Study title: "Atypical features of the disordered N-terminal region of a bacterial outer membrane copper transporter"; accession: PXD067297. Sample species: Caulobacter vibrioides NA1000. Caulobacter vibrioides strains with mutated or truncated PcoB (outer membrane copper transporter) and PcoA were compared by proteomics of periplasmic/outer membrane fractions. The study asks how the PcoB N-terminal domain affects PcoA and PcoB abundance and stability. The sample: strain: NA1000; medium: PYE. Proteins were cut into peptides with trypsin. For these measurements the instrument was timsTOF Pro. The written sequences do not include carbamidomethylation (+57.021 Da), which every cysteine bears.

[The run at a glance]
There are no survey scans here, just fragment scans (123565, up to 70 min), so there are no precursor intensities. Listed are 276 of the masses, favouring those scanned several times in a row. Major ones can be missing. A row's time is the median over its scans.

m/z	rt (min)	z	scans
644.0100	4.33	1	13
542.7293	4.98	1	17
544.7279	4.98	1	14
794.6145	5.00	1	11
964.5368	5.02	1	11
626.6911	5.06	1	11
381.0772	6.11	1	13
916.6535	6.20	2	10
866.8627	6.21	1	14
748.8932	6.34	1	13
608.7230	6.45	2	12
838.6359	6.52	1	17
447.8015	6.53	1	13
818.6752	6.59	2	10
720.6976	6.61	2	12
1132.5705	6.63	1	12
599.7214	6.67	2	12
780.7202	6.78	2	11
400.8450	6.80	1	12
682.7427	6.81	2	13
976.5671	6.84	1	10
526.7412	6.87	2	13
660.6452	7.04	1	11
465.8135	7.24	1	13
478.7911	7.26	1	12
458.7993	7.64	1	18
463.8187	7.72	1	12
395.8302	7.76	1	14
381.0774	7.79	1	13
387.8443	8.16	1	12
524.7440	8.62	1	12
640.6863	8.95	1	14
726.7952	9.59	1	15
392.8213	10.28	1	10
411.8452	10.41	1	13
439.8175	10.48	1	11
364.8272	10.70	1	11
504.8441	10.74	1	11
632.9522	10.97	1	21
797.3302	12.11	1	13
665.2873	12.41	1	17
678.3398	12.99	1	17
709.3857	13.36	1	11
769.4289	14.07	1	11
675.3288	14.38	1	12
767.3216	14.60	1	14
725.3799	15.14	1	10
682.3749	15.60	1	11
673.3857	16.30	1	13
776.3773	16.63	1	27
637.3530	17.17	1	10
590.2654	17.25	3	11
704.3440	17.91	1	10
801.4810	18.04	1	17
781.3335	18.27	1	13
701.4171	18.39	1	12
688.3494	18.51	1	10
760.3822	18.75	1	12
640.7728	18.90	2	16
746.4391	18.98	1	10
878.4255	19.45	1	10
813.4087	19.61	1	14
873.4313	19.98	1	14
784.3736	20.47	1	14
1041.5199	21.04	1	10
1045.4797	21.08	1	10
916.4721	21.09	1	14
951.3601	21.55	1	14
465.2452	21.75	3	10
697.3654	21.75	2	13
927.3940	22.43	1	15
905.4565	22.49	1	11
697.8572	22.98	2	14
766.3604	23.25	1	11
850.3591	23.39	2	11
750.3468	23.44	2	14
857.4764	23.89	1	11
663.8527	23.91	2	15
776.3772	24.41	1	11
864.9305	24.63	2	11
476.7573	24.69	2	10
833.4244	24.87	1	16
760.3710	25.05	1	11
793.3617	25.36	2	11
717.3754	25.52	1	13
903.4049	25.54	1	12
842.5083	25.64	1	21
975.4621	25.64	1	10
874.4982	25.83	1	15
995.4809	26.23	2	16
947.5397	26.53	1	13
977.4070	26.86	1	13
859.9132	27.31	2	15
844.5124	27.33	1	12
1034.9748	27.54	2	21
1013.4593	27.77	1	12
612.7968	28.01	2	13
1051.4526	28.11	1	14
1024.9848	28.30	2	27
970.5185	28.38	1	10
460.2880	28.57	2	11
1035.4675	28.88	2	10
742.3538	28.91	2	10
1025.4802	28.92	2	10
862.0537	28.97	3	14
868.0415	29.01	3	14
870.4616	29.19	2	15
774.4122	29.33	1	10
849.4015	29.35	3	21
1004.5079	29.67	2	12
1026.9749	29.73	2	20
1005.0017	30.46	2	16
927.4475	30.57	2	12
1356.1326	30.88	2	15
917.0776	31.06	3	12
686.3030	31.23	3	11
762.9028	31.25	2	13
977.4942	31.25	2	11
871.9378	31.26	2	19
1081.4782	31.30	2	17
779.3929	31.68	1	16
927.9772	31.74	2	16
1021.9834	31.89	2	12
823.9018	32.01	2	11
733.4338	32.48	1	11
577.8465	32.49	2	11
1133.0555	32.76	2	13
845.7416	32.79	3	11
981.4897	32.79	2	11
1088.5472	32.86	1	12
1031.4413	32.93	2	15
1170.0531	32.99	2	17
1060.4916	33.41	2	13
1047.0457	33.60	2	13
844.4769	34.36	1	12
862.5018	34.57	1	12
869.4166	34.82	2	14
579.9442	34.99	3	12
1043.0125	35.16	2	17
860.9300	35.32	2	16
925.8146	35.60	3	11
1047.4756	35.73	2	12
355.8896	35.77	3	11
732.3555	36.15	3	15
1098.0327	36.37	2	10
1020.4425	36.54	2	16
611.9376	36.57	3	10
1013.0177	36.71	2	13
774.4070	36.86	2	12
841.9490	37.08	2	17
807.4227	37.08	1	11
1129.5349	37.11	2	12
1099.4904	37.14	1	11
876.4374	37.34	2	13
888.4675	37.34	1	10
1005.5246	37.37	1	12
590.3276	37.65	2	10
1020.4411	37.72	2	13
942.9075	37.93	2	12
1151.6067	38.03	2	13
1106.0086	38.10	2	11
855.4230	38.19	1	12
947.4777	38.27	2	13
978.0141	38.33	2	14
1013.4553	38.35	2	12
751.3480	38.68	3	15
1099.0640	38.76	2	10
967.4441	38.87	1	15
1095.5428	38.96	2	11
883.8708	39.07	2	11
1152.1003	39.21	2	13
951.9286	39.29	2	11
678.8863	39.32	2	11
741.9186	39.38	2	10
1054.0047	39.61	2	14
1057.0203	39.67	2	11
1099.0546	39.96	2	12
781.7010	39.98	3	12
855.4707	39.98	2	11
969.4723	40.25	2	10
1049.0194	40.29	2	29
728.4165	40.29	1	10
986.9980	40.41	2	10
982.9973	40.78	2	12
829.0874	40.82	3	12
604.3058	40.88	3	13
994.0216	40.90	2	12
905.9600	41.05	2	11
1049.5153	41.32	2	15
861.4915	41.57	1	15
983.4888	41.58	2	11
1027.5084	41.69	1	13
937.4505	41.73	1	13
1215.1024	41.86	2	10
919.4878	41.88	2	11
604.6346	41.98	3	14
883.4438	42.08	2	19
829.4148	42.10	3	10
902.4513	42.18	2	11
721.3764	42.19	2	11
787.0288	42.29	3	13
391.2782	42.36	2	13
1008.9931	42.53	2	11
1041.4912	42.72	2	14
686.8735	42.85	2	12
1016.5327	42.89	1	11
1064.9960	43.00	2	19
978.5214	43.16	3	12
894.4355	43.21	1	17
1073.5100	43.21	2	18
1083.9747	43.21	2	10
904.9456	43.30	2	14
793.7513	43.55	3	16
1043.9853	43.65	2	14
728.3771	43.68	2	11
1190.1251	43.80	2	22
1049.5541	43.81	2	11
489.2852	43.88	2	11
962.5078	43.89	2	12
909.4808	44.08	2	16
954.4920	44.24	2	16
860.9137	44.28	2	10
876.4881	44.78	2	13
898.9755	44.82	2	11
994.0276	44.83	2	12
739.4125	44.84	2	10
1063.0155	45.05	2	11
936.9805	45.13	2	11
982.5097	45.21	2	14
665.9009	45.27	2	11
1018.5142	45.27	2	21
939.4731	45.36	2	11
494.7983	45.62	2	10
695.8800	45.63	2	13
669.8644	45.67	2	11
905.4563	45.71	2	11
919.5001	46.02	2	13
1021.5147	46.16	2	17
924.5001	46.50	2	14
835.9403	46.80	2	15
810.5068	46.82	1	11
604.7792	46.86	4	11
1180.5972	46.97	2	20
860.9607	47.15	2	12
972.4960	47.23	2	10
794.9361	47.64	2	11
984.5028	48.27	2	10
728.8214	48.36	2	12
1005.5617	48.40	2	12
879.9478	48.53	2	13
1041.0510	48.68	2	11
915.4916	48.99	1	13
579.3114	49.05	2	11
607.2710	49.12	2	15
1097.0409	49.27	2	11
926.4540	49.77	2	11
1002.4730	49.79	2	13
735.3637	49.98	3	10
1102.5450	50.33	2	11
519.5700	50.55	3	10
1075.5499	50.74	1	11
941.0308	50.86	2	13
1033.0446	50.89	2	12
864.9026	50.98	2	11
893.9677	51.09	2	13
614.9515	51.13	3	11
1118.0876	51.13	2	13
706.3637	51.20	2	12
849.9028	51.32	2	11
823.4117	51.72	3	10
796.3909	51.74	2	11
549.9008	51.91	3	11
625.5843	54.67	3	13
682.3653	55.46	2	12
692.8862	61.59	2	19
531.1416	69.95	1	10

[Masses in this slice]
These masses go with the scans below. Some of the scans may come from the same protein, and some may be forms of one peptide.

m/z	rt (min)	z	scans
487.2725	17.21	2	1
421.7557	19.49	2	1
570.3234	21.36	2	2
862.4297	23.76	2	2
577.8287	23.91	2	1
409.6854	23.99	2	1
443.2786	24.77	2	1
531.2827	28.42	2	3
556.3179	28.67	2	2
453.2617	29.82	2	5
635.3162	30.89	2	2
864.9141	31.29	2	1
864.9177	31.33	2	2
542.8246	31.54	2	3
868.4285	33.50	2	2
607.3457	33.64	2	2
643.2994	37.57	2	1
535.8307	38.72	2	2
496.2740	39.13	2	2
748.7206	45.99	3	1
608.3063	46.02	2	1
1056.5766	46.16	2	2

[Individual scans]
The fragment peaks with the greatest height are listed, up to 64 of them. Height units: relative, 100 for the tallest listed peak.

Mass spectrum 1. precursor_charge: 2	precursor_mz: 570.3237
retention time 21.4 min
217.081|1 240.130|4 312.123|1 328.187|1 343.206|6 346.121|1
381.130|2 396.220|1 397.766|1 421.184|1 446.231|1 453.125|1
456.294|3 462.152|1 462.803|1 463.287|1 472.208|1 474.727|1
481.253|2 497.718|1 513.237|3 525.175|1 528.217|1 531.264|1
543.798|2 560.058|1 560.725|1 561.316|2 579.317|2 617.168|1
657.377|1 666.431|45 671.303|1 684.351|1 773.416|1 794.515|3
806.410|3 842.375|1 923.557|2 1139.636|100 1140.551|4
Best match: SEEKPLLPAR (near certain)
Fragment matches:
m/z 343.206: y3
m/z 456.294: y4
m/z 666.431: y6
m/z 794.515: y7
m/z 397.766: y7²⁺
m/z 923.557: y8
m/z 217.081: b2
m/z 346.121: b3
m/z 684.351: b6
m/z 561.316: prec-H2O²⁺
m/z 1139.636: prec

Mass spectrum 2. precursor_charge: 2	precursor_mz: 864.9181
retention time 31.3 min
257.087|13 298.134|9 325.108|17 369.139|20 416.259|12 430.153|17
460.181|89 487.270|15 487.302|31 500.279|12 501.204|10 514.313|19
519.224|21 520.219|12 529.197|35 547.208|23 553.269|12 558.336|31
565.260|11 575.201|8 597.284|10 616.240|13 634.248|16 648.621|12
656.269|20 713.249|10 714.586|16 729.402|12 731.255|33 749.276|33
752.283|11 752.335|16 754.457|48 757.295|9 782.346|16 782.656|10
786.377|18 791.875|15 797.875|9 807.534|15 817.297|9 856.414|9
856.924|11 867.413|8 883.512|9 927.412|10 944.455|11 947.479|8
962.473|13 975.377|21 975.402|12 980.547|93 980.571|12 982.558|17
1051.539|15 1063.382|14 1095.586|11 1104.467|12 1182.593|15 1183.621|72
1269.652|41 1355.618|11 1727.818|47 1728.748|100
Best match: ASDWSSDPEPVAAAVAR (near certain)
Fragment matches:
m/z 416.259: y4
m/z 487.302: y5
m/z 558.336: y6
m/z 754.457: y8
m/z 883.512: y9
m/z 980.547: y10
m/z 1095.586: y11
m/z 1182.593: y12
m/z 1269.652: y13
m/z 460.181: b4
m/z 547.208: b5
m/z 634.248: b6
m/z 749.276: b7
m/z 975.377: b9
m/z 529.197: b5-H2O
m/z 616.240: b6-H2O
m/z 731.255: b7-H2O
m/z 519.224: a5
m/z 856.414: prec-NH3²⁺

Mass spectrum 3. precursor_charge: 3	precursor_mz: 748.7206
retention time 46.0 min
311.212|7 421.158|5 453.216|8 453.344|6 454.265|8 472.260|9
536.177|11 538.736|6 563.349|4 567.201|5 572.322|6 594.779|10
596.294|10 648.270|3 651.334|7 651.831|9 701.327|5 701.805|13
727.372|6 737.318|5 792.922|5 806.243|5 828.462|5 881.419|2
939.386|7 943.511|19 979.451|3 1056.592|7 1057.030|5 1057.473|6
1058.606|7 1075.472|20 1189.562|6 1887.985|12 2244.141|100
Best match: LDKDTSGLILITDDGDFLHR (very likely)
Fragment matches:
m/z 572.322: y4
m/z 1075.472: y9
m/z 594.779: y10²⁺
m/z 651.334: y11²⁺
m/z 792.922: y14²⁺
m/z 943.511: b9
m/z 472.260: b9²⁺
m/z 1056.592: b10
m/z 1057.473: y9-H2O
m/z 1057.030: y19-H2O²⁺
m/z 2244.141: prec
m/z 453.344: internal LILI
m/z 651.831: y11²⁺ 13C

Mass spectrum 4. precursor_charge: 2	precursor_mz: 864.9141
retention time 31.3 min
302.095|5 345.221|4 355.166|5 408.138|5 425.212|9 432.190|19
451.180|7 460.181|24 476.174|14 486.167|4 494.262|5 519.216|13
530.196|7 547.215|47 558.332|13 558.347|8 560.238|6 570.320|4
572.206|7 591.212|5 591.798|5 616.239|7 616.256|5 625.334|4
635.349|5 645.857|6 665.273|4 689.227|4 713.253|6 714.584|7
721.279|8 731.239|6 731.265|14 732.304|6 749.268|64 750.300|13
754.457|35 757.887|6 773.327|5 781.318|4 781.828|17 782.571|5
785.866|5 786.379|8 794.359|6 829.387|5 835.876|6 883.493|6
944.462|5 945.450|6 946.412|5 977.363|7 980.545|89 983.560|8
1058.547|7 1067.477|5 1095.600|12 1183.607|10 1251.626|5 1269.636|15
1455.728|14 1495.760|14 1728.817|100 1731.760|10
The same precursor as scan 2 and at about the same time. The peaks in common include scan 2's b4, b5, b7, y6, y8, y9, y10 and y13.
Best match: ASDWSSDPEPVAAAVAR (near certain)
Fragment matches:
m/z 345.221: y3
m/z 558.332: y6
m/z 754.457: y8
m/z 883.493: y9
m/z 980.545: y10
m/z 591.798: y12²⁺
m/z 1269.636: y13
m/z 1455.728: y14
m/z 785.866: y15²⁺
m/z 829.387: y16²⁺
m/z 460.181: b4
m/z 547.215: b5
m/z 749.268: b7
m/z 1251.626: y13-H2O
m/z 616.239: b6-H2O
m/z 731.265: b7-H2O
m/z 519.216: a5
m/z 721.279: a7
m/z 1728.817: prec
m/z 476.174: internal SDWS

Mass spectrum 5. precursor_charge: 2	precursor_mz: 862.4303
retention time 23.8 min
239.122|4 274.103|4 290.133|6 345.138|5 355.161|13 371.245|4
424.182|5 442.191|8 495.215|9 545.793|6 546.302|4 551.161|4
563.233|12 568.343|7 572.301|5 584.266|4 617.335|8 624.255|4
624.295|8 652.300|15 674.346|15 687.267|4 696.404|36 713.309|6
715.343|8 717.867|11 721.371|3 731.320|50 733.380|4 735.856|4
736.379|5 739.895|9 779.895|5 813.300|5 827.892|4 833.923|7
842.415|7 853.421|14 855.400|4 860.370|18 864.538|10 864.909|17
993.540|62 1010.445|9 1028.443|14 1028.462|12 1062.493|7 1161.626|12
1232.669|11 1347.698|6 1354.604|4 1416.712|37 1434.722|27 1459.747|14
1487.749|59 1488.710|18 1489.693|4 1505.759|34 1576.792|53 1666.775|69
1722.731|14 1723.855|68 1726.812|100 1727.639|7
Best match: KGALPTGAPAEPAADSAAE (near certain)
Fragment matches:
m/z 290.133: y3
m/z 563.233: y6
m/z 731.320: y8
m/z 860.370: y9
m/z 1028.462: y11
m/z 1354.604: y15
m/z 568.343: b6
m/z 696.404: b8
m/z 993.540: b11
m/z 545.793: b12²⁺
m/z 1161.626: b13
m/z 1232.669: b14
m/z 1347.698: b15
m/z 674.346: b15²⁺
m/z 1434.722: b16
m/z 717.867: b16²⁺
m/z 1505.759: b17
m/z 1576.792: b18
m/z 713.309: y8-H2O
m/z 1010.445: y11-H2O
m/z 572.301: b13-H2O²⁺
m/z 1416.712: b16-H2O
m/z 1487.749: b17-H2O
m/z 1488.710: b17-NH3
m/z 779.895: b18-H2O²⁺
m/z 853.421: prec-H2O²⁺
m/z 1723.855: prec
m/z 274.103: internal ADS
m/z 345.138: internal AADS
m/z 355.161: internal PAAD
m/z 442.191: internal PAADS

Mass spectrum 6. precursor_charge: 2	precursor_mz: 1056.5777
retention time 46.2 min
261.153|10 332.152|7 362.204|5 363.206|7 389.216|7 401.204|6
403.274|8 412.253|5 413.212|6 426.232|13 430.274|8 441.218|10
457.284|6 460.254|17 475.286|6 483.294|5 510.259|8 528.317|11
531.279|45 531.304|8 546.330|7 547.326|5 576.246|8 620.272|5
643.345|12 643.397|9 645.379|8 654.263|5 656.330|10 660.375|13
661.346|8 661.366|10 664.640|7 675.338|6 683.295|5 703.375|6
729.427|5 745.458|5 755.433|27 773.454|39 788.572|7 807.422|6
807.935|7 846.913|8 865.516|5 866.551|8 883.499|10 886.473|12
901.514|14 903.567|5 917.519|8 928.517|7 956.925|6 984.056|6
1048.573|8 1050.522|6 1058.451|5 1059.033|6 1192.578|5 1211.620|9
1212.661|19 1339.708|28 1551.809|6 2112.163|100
Best match: FITIANIQPADGGAVIAAGNAK (very likely)
Fragment matches:
m/z 389.216: y4
m/z 460.254: y5
m/z 531.279: y6
m/z 928.517: y11
m/z 1211.620: y14
m/z 1339.708: y15
m/z 362.204: b3
m/z 475.286: b4
m/z 546.330: b5
m/z 660.375: b6
m/z 773.454: b7
m/z 901.514: b8
m/z 661.346: y15-H2O²⁺
m/z 457.284: b4-H2O
m/z 528.317: b5-H2O
m/z 643.345: b6-NH3
m/z 755.433: b7-H2O
m/z 883.499: b8-H2O
m/z 745.458: a7
m/z 412.253: internal IANI

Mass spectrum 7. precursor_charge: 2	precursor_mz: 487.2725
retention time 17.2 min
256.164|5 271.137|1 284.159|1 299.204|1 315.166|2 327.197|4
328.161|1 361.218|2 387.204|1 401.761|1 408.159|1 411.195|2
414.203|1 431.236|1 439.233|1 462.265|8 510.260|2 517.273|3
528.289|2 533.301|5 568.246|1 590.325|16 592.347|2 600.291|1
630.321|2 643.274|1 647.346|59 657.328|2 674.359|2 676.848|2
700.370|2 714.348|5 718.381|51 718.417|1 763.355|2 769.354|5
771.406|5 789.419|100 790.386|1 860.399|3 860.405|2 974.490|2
Best match: AIAAGGATVSR (near certain)
Fragment matches:
m/z 361.218: y3
m/z 462.265: y4
m/z 533.301: y5
m/z 590.325: y6
m/z 647.346: y7
m/z 718.381: y8
m/z 789.419: y9
m/z 256.164: b3
m/z 630.321: y7-NH3
m/z 700.370: y8-H2O
m/z 771.406: y9-H2O

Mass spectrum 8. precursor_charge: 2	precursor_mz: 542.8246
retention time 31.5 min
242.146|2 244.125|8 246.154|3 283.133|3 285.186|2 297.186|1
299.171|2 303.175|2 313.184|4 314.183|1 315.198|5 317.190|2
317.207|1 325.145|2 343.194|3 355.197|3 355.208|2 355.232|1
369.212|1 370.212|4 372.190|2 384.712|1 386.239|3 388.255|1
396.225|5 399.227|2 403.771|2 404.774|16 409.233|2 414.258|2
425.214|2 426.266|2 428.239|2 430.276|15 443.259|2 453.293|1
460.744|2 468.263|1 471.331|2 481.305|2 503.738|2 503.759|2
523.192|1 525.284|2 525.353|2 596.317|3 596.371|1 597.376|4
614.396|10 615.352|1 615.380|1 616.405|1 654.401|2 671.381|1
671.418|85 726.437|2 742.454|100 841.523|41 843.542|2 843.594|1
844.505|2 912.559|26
Best match: TAAVAGAILAAR (near certain)
Fragment matches:
m/z 246.154: y2
m/z 317.190: y3
m/z 430.276: y4
m/z 614.396: y6
m/z 671.418: y7
m/z 742.454: y8
m/z 841.523: y9
m/z 912.559: y10
m/z 244.125: b3
m/z 343.194: b4
m/z 597.376: y6-NH3
m/z 396.225: b5-H2O
m/z 299.171: internal AVAG
m/z 313.184: internal AAVA
m/z 355.232: internal GAIL

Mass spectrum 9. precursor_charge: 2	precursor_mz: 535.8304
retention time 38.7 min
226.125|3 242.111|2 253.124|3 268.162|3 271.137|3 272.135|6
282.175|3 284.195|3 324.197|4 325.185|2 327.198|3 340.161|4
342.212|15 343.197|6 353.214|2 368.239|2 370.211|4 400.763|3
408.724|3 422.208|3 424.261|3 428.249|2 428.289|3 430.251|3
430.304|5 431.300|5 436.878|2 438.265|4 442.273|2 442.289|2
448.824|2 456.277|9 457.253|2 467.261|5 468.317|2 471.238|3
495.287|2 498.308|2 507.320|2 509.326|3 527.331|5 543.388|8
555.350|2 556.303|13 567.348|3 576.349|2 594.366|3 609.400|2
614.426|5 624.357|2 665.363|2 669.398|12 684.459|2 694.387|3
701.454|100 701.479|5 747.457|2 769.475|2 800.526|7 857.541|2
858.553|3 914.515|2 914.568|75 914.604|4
Best match: GVGGVSALALVK (near certain)
Fragment matches:
m/z 430.304: y4
m/z 543.388: y5
m/z 614.426: y6
m/z 701.454: y7
m/z 800.526: y8
m/z 400.763: y8²⁺
m/z 857.541: y9
m/z 914.568: y10
m/z 507.320: y11²⁺
m/z 271.137: b4
m/z 370.211: b5
m/z 498.308: y11-H2O²⁺
m/z 694.387: b9-H2O
m/z 342.212: a5
m/z 284.195: internal ALV
m/z 343.197: internal SALA

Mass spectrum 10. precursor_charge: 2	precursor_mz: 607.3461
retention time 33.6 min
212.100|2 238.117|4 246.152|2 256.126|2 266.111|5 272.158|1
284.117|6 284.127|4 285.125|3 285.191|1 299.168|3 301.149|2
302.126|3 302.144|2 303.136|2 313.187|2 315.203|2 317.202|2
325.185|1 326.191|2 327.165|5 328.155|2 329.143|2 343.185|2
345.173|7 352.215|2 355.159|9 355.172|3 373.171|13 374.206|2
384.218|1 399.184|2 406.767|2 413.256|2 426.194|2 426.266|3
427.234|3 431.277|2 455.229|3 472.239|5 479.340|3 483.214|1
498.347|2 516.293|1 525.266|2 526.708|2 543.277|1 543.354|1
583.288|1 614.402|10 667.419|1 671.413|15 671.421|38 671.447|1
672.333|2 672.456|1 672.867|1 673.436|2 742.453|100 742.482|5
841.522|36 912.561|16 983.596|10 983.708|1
Against scan 8, this peptide measures about 129.04 Da heavier. Shared peaks include that scan's y2, y6, y7, y8, y9 and y10. Shifted by that mass: scan 8's b3 to 373.171 (b4 here), b4 to 472.239 (b5 here).
Best match: ETAAVAGAILAAR (near certain)
Fragment matches:
m/z 246.152: y2
m/z 543.354: y5
m/z 614.402: y6
m/z 671.421: y7
m/z 742.453: y8
m/z 841.522: y9
m/z 912.561: y10
m/z 983.596: y11
m/z 373.171: b4
m/z 472.239: b5
m/z 543.277: b6
m/z 413.256: y4-NH3
m/z 284.127: b3-H2O
m/z 355.159: b4-H2O
m/z 525.266: b6-H2O
m/z 345.173: a4
m/z 299.168: internal AVAG
m/z 313.187: internal AAVA

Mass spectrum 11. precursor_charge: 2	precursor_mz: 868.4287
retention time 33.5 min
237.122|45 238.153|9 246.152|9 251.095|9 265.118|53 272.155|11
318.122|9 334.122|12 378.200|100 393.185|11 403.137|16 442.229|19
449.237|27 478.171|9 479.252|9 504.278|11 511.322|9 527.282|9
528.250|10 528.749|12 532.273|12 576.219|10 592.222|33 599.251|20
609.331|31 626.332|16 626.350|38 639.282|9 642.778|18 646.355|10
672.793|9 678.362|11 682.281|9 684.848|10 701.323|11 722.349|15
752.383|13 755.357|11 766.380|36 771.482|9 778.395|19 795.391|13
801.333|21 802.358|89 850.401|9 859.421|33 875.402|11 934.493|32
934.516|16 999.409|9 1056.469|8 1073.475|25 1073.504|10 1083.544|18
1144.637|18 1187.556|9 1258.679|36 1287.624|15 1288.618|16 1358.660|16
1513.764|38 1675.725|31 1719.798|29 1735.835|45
Best match: TYLATLDRPLNGSEGE (near certain)
Fragment matches:
m/z 334.122: y3
m/z 478.171: y5
m/z 592.222: y6
m/z 802.358: y8
m/z 1073.475: y10
m/z 1287.624: y12
m/z 1358.660: y13
m/z 265.118: b2
m/z 378.200: b3
m/z 449.237: b4
m/z 778.395: b7
m/z 934.493: b8
m/z 1144.637: b10
m/z 1258.679: b11
m/z 766.380: b14²⁺
m/z 1056.469: y10-NH3
m/z 528.250: y10-H2O²⁺
m/z 532.273: b5-H2O
m/z 1513.764: b14-H2O
m/z 237.122: a2
m/z 859.421: prec-H2O²⁺
m/z 1735.835: prec
m/z 528.749: y10-H2O²⁺ 13C
m/z 1288.618: y12 13C

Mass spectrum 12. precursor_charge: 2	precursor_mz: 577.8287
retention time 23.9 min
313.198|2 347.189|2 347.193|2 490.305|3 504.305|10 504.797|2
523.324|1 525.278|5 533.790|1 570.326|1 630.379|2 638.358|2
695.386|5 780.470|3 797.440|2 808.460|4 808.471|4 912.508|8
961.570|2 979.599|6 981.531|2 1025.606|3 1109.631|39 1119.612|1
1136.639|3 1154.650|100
Best match: GVRPDLGLKEA (very likely)
Fragment matches:
m/z 347.193: y3
m/z 630.379: y6
m/z 313.198: b3
m/z 525.278: b5
m/z 638.358: b6
m/z 695.386: b7
m/z 808.471: b8
m/z 981.531: y9-NH3
m/z 780.470: a8
m/z 1154.650: prec

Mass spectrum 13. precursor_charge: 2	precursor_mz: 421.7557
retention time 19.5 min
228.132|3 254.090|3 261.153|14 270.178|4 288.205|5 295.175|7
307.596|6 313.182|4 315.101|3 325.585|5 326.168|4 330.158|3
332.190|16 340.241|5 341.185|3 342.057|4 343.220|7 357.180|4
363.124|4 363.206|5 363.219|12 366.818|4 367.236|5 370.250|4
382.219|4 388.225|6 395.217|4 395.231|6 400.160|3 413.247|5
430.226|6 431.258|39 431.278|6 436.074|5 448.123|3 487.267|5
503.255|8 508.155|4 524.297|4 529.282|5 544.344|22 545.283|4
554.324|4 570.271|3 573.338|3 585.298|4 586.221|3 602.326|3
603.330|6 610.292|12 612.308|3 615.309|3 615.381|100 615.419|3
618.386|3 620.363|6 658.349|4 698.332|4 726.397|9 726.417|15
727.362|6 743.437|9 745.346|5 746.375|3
Best match: VQALVAGGK (near certain)
Fragment matches:
m/z 261.153: y3
m/z 332.190: y4
m/z 431.258: y5
m/z 544.344: y6
m/z 615.381: y7
m/z 743.437: y8
m/z 228.132: b2
m/z 726.417: y8-NH3
m/z 395.231: b4-NH3
m/z 413.247: prec-NH3²⁺

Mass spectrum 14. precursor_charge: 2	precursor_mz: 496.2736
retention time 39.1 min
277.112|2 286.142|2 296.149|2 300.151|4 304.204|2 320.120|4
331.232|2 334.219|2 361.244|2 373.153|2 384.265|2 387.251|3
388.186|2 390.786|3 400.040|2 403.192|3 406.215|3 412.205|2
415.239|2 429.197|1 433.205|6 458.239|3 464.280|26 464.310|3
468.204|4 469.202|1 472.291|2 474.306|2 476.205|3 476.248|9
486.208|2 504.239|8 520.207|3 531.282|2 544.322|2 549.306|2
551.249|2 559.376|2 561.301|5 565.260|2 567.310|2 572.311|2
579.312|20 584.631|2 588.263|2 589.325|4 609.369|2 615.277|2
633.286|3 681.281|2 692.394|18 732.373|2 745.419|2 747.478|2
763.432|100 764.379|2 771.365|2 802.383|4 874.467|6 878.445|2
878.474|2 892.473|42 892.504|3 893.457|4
Best match: VEALDGFLK (near certain)
Fragment matches:
m/z 464.280: y4
m/z 579.312: y5
m/z 692.394: y6
m/z 763.432: y7
m/z 892.473: y8
m/z 300.151: b3
m/z 561.301: y5-H2O
m/z 745.419: y7-H2O
m/z 874.467: y8-H2O
m/z 320.120: internal DGF
m/z 429.197: internal EALD
m/z 433.205: internal LDGF

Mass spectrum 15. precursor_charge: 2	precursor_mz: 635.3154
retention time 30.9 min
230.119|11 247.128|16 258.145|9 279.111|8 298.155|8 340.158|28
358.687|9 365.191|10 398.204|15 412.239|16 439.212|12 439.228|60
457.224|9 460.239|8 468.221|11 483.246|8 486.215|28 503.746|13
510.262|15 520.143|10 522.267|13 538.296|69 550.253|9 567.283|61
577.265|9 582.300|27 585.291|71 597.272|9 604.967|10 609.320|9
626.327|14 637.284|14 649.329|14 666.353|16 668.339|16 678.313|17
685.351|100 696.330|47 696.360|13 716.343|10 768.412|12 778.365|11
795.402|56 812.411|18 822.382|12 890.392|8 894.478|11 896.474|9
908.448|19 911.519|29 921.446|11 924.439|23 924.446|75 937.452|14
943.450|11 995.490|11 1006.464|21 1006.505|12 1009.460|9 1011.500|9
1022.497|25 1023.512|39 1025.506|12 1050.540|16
Best match: DLVEGAPQNVVE (toss-up)
Fragment matches:
m/z 247.128: y2
m/z 460.239: y4
m/z 685.351: y6
m/z 457.224: b4
m/z 585.291: b6
m/z 924.439: b9
m/z 1023.512: b10
m/z 795.402: y8-H2O
m/z 439.228: internal PQNV
m/z 538.296: internal PQNVV

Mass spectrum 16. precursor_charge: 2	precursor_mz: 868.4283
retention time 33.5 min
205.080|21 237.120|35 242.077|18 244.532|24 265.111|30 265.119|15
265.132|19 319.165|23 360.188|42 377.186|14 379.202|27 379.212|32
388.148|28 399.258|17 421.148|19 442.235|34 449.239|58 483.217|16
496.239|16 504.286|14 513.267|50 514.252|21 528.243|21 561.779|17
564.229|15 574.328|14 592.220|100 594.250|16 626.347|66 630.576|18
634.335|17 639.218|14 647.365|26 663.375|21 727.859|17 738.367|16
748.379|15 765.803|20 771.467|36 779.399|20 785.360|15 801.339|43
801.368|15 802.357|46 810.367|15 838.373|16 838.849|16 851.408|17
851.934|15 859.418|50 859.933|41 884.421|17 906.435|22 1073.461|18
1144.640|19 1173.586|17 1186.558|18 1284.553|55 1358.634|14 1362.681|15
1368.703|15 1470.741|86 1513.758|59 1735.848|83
The same precursor as scan 11 and at about the same time. Recurring here: that scan's b2, b4, b10, y6, y8 and y13.
Best match: TYLATLDRPLNGSEGE (near certain)
Fragment matches:
m/z 205.080: y2
m/z 421.148: y4
m/z 592.220: y6
m/z 802.357: y8
m/z 1186.558: y11
m/z 1358.634: y13
m/z 265.119: b2
m/z 449.239: b4
m/z 663.375: b6
m/z 1144.640: b10
m/z 528.243: y10-H2O²⁺
m/z 727.859: y14-NH3²⁺
m/z 360.188: b3-H2O
m/z 1513.758: b14-H2O
m/z 237.120: a2
m/z 859.418: prec-H2O²⁺
m/z 1735.848: prec
m/z 388.148: internal NGSE
m/z 399.258: internal LATL

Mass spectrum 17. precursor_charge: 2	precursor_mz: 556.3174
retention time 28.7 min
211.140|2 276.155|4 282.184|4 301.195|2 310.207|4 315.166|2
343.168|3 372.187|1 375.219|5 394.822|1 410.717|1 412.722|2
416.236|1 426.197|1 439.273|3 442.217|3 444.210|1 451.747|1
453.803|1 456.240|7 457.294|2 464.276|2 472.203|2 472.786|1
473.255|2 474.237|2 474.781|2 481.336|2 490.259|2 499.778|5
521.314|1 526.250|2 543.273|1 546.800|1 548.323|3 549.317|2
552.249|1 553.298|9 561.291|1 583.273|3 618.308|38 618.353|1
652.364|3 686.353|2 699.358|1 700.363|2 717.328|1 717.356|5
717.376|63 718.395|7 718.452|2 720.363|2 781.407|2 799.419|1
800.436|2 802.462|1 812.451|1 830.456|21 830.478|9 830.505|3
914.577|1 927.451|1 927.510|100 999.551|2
Best match: IAPLVGADVEK (near certain)
Fragment matches:
m/z 276.155: y2
m/z 375.219: y3
m/z 490.259: y4
m/z 561.291: y5
m/z 618.308: y6
m/z 717.376: y7
m/z 830.456: y8
m/z 927.510: y9
m/z 499.778: y10²⁺
m/z 282.184: b3
m/z 543.273: y5-H2O
m/z 699.358: y7-H2O
m/z 700.363: y7-NH3
m/z 812.451: y8-H2O
m/z 553.298: internal PLVGAD

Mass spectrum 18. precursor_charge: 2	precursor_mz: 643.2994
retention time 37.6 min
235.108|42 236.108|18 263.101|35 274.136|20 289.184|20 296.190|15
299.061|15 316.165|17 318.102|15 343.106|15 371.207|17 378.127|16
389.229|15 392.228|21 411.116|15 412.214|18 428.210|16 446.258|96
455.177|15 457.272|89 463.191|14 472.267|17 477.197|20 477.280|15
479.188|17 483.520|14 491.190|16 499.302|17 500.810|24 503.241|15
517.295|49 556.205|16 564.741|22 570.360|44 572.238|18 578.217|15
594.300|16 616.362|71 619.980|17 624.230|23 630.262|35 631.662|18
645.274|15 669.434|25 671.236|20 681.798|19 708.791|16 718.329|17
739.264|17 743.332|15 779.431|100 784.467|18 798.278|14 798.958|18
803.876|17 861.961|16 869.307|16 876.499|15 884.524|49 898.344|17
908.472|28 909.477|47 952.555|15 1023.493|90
Best match: DFDEYVAGLEK (near certain)
Fragment matches:
m/z 446.258: y4
m/z 517.295: y5
m/z 616.362: y6
m/z 779.431: y7
m/z 908.472: y8
m/z 1023.493: y9
m/z 263.101: b2
m/z 378.127: b3
m/z 503.241: y9-H2O²⁺
m/z 235.108: a2

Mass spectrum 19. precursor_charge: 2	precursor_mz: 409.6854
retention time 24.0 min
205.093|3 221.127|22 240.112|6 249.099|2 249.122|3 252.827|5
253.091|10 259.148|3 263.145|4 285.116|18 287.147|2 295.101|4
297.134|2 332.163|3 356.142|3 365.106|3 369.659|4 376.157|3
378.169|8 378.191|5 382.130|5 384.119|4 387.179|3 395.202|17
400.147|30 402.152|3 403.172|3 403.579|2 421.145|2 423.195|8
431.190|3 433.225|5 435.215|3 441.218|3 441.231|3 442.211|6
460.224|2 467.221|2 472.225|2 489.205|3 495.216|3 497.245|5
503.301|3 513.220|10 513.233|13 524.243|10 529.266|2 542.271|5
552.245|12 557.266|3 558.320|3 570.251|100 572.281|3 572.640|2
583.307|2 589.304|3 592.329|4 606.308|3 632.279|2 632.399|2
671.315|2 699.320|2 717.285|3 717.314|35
Best match: TFGLDHE (near certain)
Fragment matches:
m/z 285.116: y2
m/z 400.147: y3
m/z 513.233: y4
m/z 570.251: y5
m/z 717.314: y6
m/z 249.122: b2
m/z 671.315: b6
m/z 382.130: y3-H2O
m/z 495.216: y4-H2O
m/z 552.245: y5-H2O
m/z 699.320: y6-H2O
m/z 221.127: a2
m/z 253.091: internal DH

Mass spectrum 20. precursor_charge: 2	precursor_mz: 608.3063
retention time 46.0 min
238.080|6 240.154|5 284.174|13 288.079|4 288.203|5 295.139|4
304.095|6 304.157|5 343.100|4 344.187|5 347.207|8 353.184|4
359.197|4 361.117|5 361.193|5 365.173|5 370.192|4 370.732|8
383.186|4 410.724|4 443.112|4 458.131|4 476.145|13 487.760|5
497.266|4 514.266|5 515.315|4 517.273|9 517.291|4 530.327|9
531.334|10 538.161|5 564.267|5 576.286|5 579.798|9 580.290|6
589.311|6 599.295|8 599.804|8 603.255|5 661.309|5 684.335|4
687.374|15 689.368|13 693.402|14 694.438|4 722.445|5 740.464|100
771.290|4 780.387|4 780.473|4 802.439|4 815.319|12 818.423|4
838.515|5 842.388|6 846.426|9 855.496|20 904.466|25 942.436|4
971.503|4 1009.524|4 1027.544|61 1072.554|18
Best match: GMGDDPLEILR (near certain)
Fragment matches:
m/z 288.203: y2
m/z 530.327: y4
m/z 740.464: y6
m/z 370.732: y6²⁺
m/z 855.496: y7
m/z 1027.544: y9
m/z 514.266: y9²⁺
m/z 579.798: y10²⁺
m/z 361.117: b4
m/z 476.145: b5
m/z 815.319: b8
m/z 722.445: y6-H2O
m/z 1009.524: y9-H2O
m/z 343.100: b4-H2O
m/z 458.131: b5-H2O
m/z 599.295: prec-H2O²⁺
m/z 599.804: prec-NH3²⁺
m/z 304.095: internal MGD

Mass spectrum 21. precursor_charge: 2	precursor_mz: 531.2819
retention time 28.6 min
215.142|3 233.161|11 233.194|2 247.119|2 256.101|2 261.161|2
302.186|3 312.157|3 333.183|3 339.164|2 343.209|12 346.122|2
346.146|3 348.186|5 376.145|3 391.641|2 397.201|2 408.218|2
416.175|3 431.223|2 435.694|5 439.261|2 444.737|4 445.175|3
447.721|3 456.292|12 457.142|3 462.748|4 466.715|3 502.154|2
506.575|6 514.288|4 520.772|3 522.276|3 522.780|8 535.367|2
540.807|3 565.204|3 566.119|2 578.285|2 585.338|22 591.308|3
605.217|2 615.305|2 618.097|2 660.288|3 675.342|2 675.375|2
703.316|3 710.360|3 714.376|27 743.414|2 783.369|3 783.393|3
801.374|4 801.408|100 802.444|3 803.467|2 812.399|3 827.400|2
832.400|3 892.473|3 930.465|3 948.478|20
Best match: LFSEEIPAR (near certain)
Fragment matches:
m/z 343.209: y3
m/z 456.292: y4
m/z 585.338: y5
m/z 714.376: y6
m/z 801.408: y7
m/z 948.478: y8
m/z 261.161: b2
m/z 348.186: b3
m/z 439.261: y4-NH3
m/z 783.393: y7-H2O
m/z 930.465: y8-H2O
m/z 233.161: a2
m/z 522.276: prec-H2O²⁺
m/z 346.122: internal SEE

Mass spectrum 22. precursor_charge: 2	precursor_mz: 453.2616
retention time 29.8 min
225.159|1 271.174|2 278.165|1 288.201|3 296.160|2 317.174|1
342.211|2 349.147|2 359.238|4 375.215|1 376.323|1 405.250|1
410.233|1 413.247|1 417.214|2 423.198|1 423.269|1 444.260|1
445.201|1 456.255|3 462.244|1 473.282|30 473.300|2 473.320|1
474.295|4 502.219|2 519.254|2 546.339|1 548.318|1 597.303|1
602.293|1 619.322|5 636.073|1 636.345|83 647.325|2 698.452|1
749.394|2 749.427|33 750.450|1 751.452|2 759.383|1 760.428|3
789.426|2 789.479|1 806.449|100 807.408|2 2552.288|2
Best match: VGLYNALR (near certain)
Fragment matches:
m/z 288.201: y2
m/z 359.238: y3
m/z 473.282: y4
m/z 636.345: y5
m/z 749.427: y6
m/z 375.215: y6²⁺
m/z 806.449: y7
m/z 271.174: y2-NH3
m/z 342.211: y3-NH3
m/z 456.255: y4-NH3
m/z 619.322: y5-NH3
m/z 789.426: y7-NH3
m/z 444.260: prec-H2O²⁺
m/z 349.147: internal YNA

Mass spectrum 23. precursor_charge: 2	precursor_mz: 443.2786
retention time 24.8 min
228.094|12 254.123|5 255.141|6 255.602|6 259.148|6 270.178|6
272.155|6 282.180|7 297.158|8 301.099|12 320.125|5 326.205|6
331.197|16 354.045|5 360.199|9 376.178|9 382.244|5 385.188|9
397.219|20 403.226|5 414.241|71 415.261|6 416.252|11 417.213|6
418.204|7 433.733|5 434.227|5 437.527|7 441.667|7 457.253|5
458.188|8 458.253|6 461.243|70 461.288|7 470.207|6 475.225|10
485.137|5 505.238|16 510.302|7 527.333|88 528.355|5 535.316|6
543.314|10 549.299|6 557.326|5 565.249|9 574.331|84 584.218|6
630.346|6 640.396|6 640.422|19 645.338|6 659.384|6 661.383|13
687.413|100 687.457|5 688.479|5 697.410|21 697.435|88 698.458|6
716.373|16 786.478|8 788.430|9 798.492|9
Best match: VVIITGAGR (near certain)
Fragment matches:
m/z 360.199: y4
m/z 461.243: y5
m/z 574.331: y6
m/z 687.413: y7
m/z 786.478: y8

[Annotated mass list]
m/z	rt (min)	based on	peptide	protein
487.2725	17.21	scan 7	AIAAGGATVSR	Nicotinate-nucleotide--dimethylbenzimidazole phosphoribosyltransferase (A0A0H3C745)
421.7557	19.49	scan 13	VQALVAGGK	Pseudouridine synthase (A0A0H3C9F0)
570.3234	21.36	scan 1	SEEKPLLPAR	Pseudouridine synthase (A0A0H3C9F0)
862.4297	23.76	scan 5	KGALPTGAPAEPAADSAAE	glyS
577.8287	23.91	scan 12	GVRPDLGLKEA	rplL
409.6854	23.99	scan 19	TFGLDHE	glyS
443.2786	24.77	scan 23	VVIITGAGR	Enoyl-CoA hydratase (A0A0H3C8D1)
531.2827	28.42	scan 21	LFSEEIPAR	glyS
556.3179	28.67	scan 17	IAPLVGADVEK	glyS
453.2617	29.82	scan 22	VGLYNALR	glyS
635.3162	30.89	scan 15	DLVEGAPQNVVE (uncertain)	rplL, if the peptide is right
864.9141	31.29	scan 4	ASDWSSDPEPVAAAVAR	Nicotinate-nucleotide--dimethylbenzimidazole phosphoribosyltransferase (A0A0H3C745)
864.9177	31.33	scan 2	ASDWSSDPEPVAAAVAR	Nicotinate-nucleotide--dimethylbenzimidazole phosphoribosyltransferase (A0A0H3C745)
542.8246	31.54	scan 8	TAAVAGAILAAR	Nicotinate-nucleotide--dimethylbenzimidazole phosphoribosyltransferase (A0A0H3C745)
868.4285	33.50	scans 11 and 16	TYLATLDRPLNGSEGE	Pseudouridine synthase (A0A0H3C9F0)
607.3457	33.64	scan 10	ETAAVAGAILAAR	Nicotinate-nucleotide--dimethylbenzimidazole phosphoribosyltransferase (A0A0H3C745)
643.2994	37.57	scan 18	DFDEYVAGLEK	glyS
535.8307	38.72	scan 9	GVGGVSALALVK	Nicotinate-nucleotide--dimethylbenzimidazole phosphoribosyltransferase (A0A0H3C745)
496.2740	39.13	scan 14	VEALDGFLK	glyS
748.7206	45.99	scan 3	LDKDTSGLILITDDGDFLHR	Pseudouridine synthase (A0A0H3C9F0)
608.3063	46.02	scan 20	GMGDDPLEILR	Nicotinate-nucleotide--dimethylbenzimidazole phosphoribosyltransferase (A0A0H3C745)
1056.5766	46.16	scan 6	FITIANIQPADGGAVIAAGNAK	glyS

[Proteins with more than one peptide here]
- Scans 1, 3, 11, 13 and 16: 4 peptides of Pseudouridine synthase (CCNA_01915, A0A0H3C9F0). These scans cover residues 24-32, 112-131, 142-157 and 168-177 of its 246 residues.
- Scans 2, 4, 7, 8, 9, 10 and 20: 6 peptides of Nicotinate-nucleotide--dimethylbenzimidazole phosphoribosyltransferase (CCNA_01367, A0A0H3C745). These scans cover residues 79-89, 166-182, 187-197, 203-215 and 279-290 of its 296 residues.
- Scans 5, 6, 14, 17, 18, 19, 21 and 22: 8 peptides of Glycine--tRNA ligase beta subunit (glyS, A0A0H3C804). These scans cover residues 8-16, 189-199, 289-310, 364-374, 408-414, 565-573 and 597-623 of its 692 residues.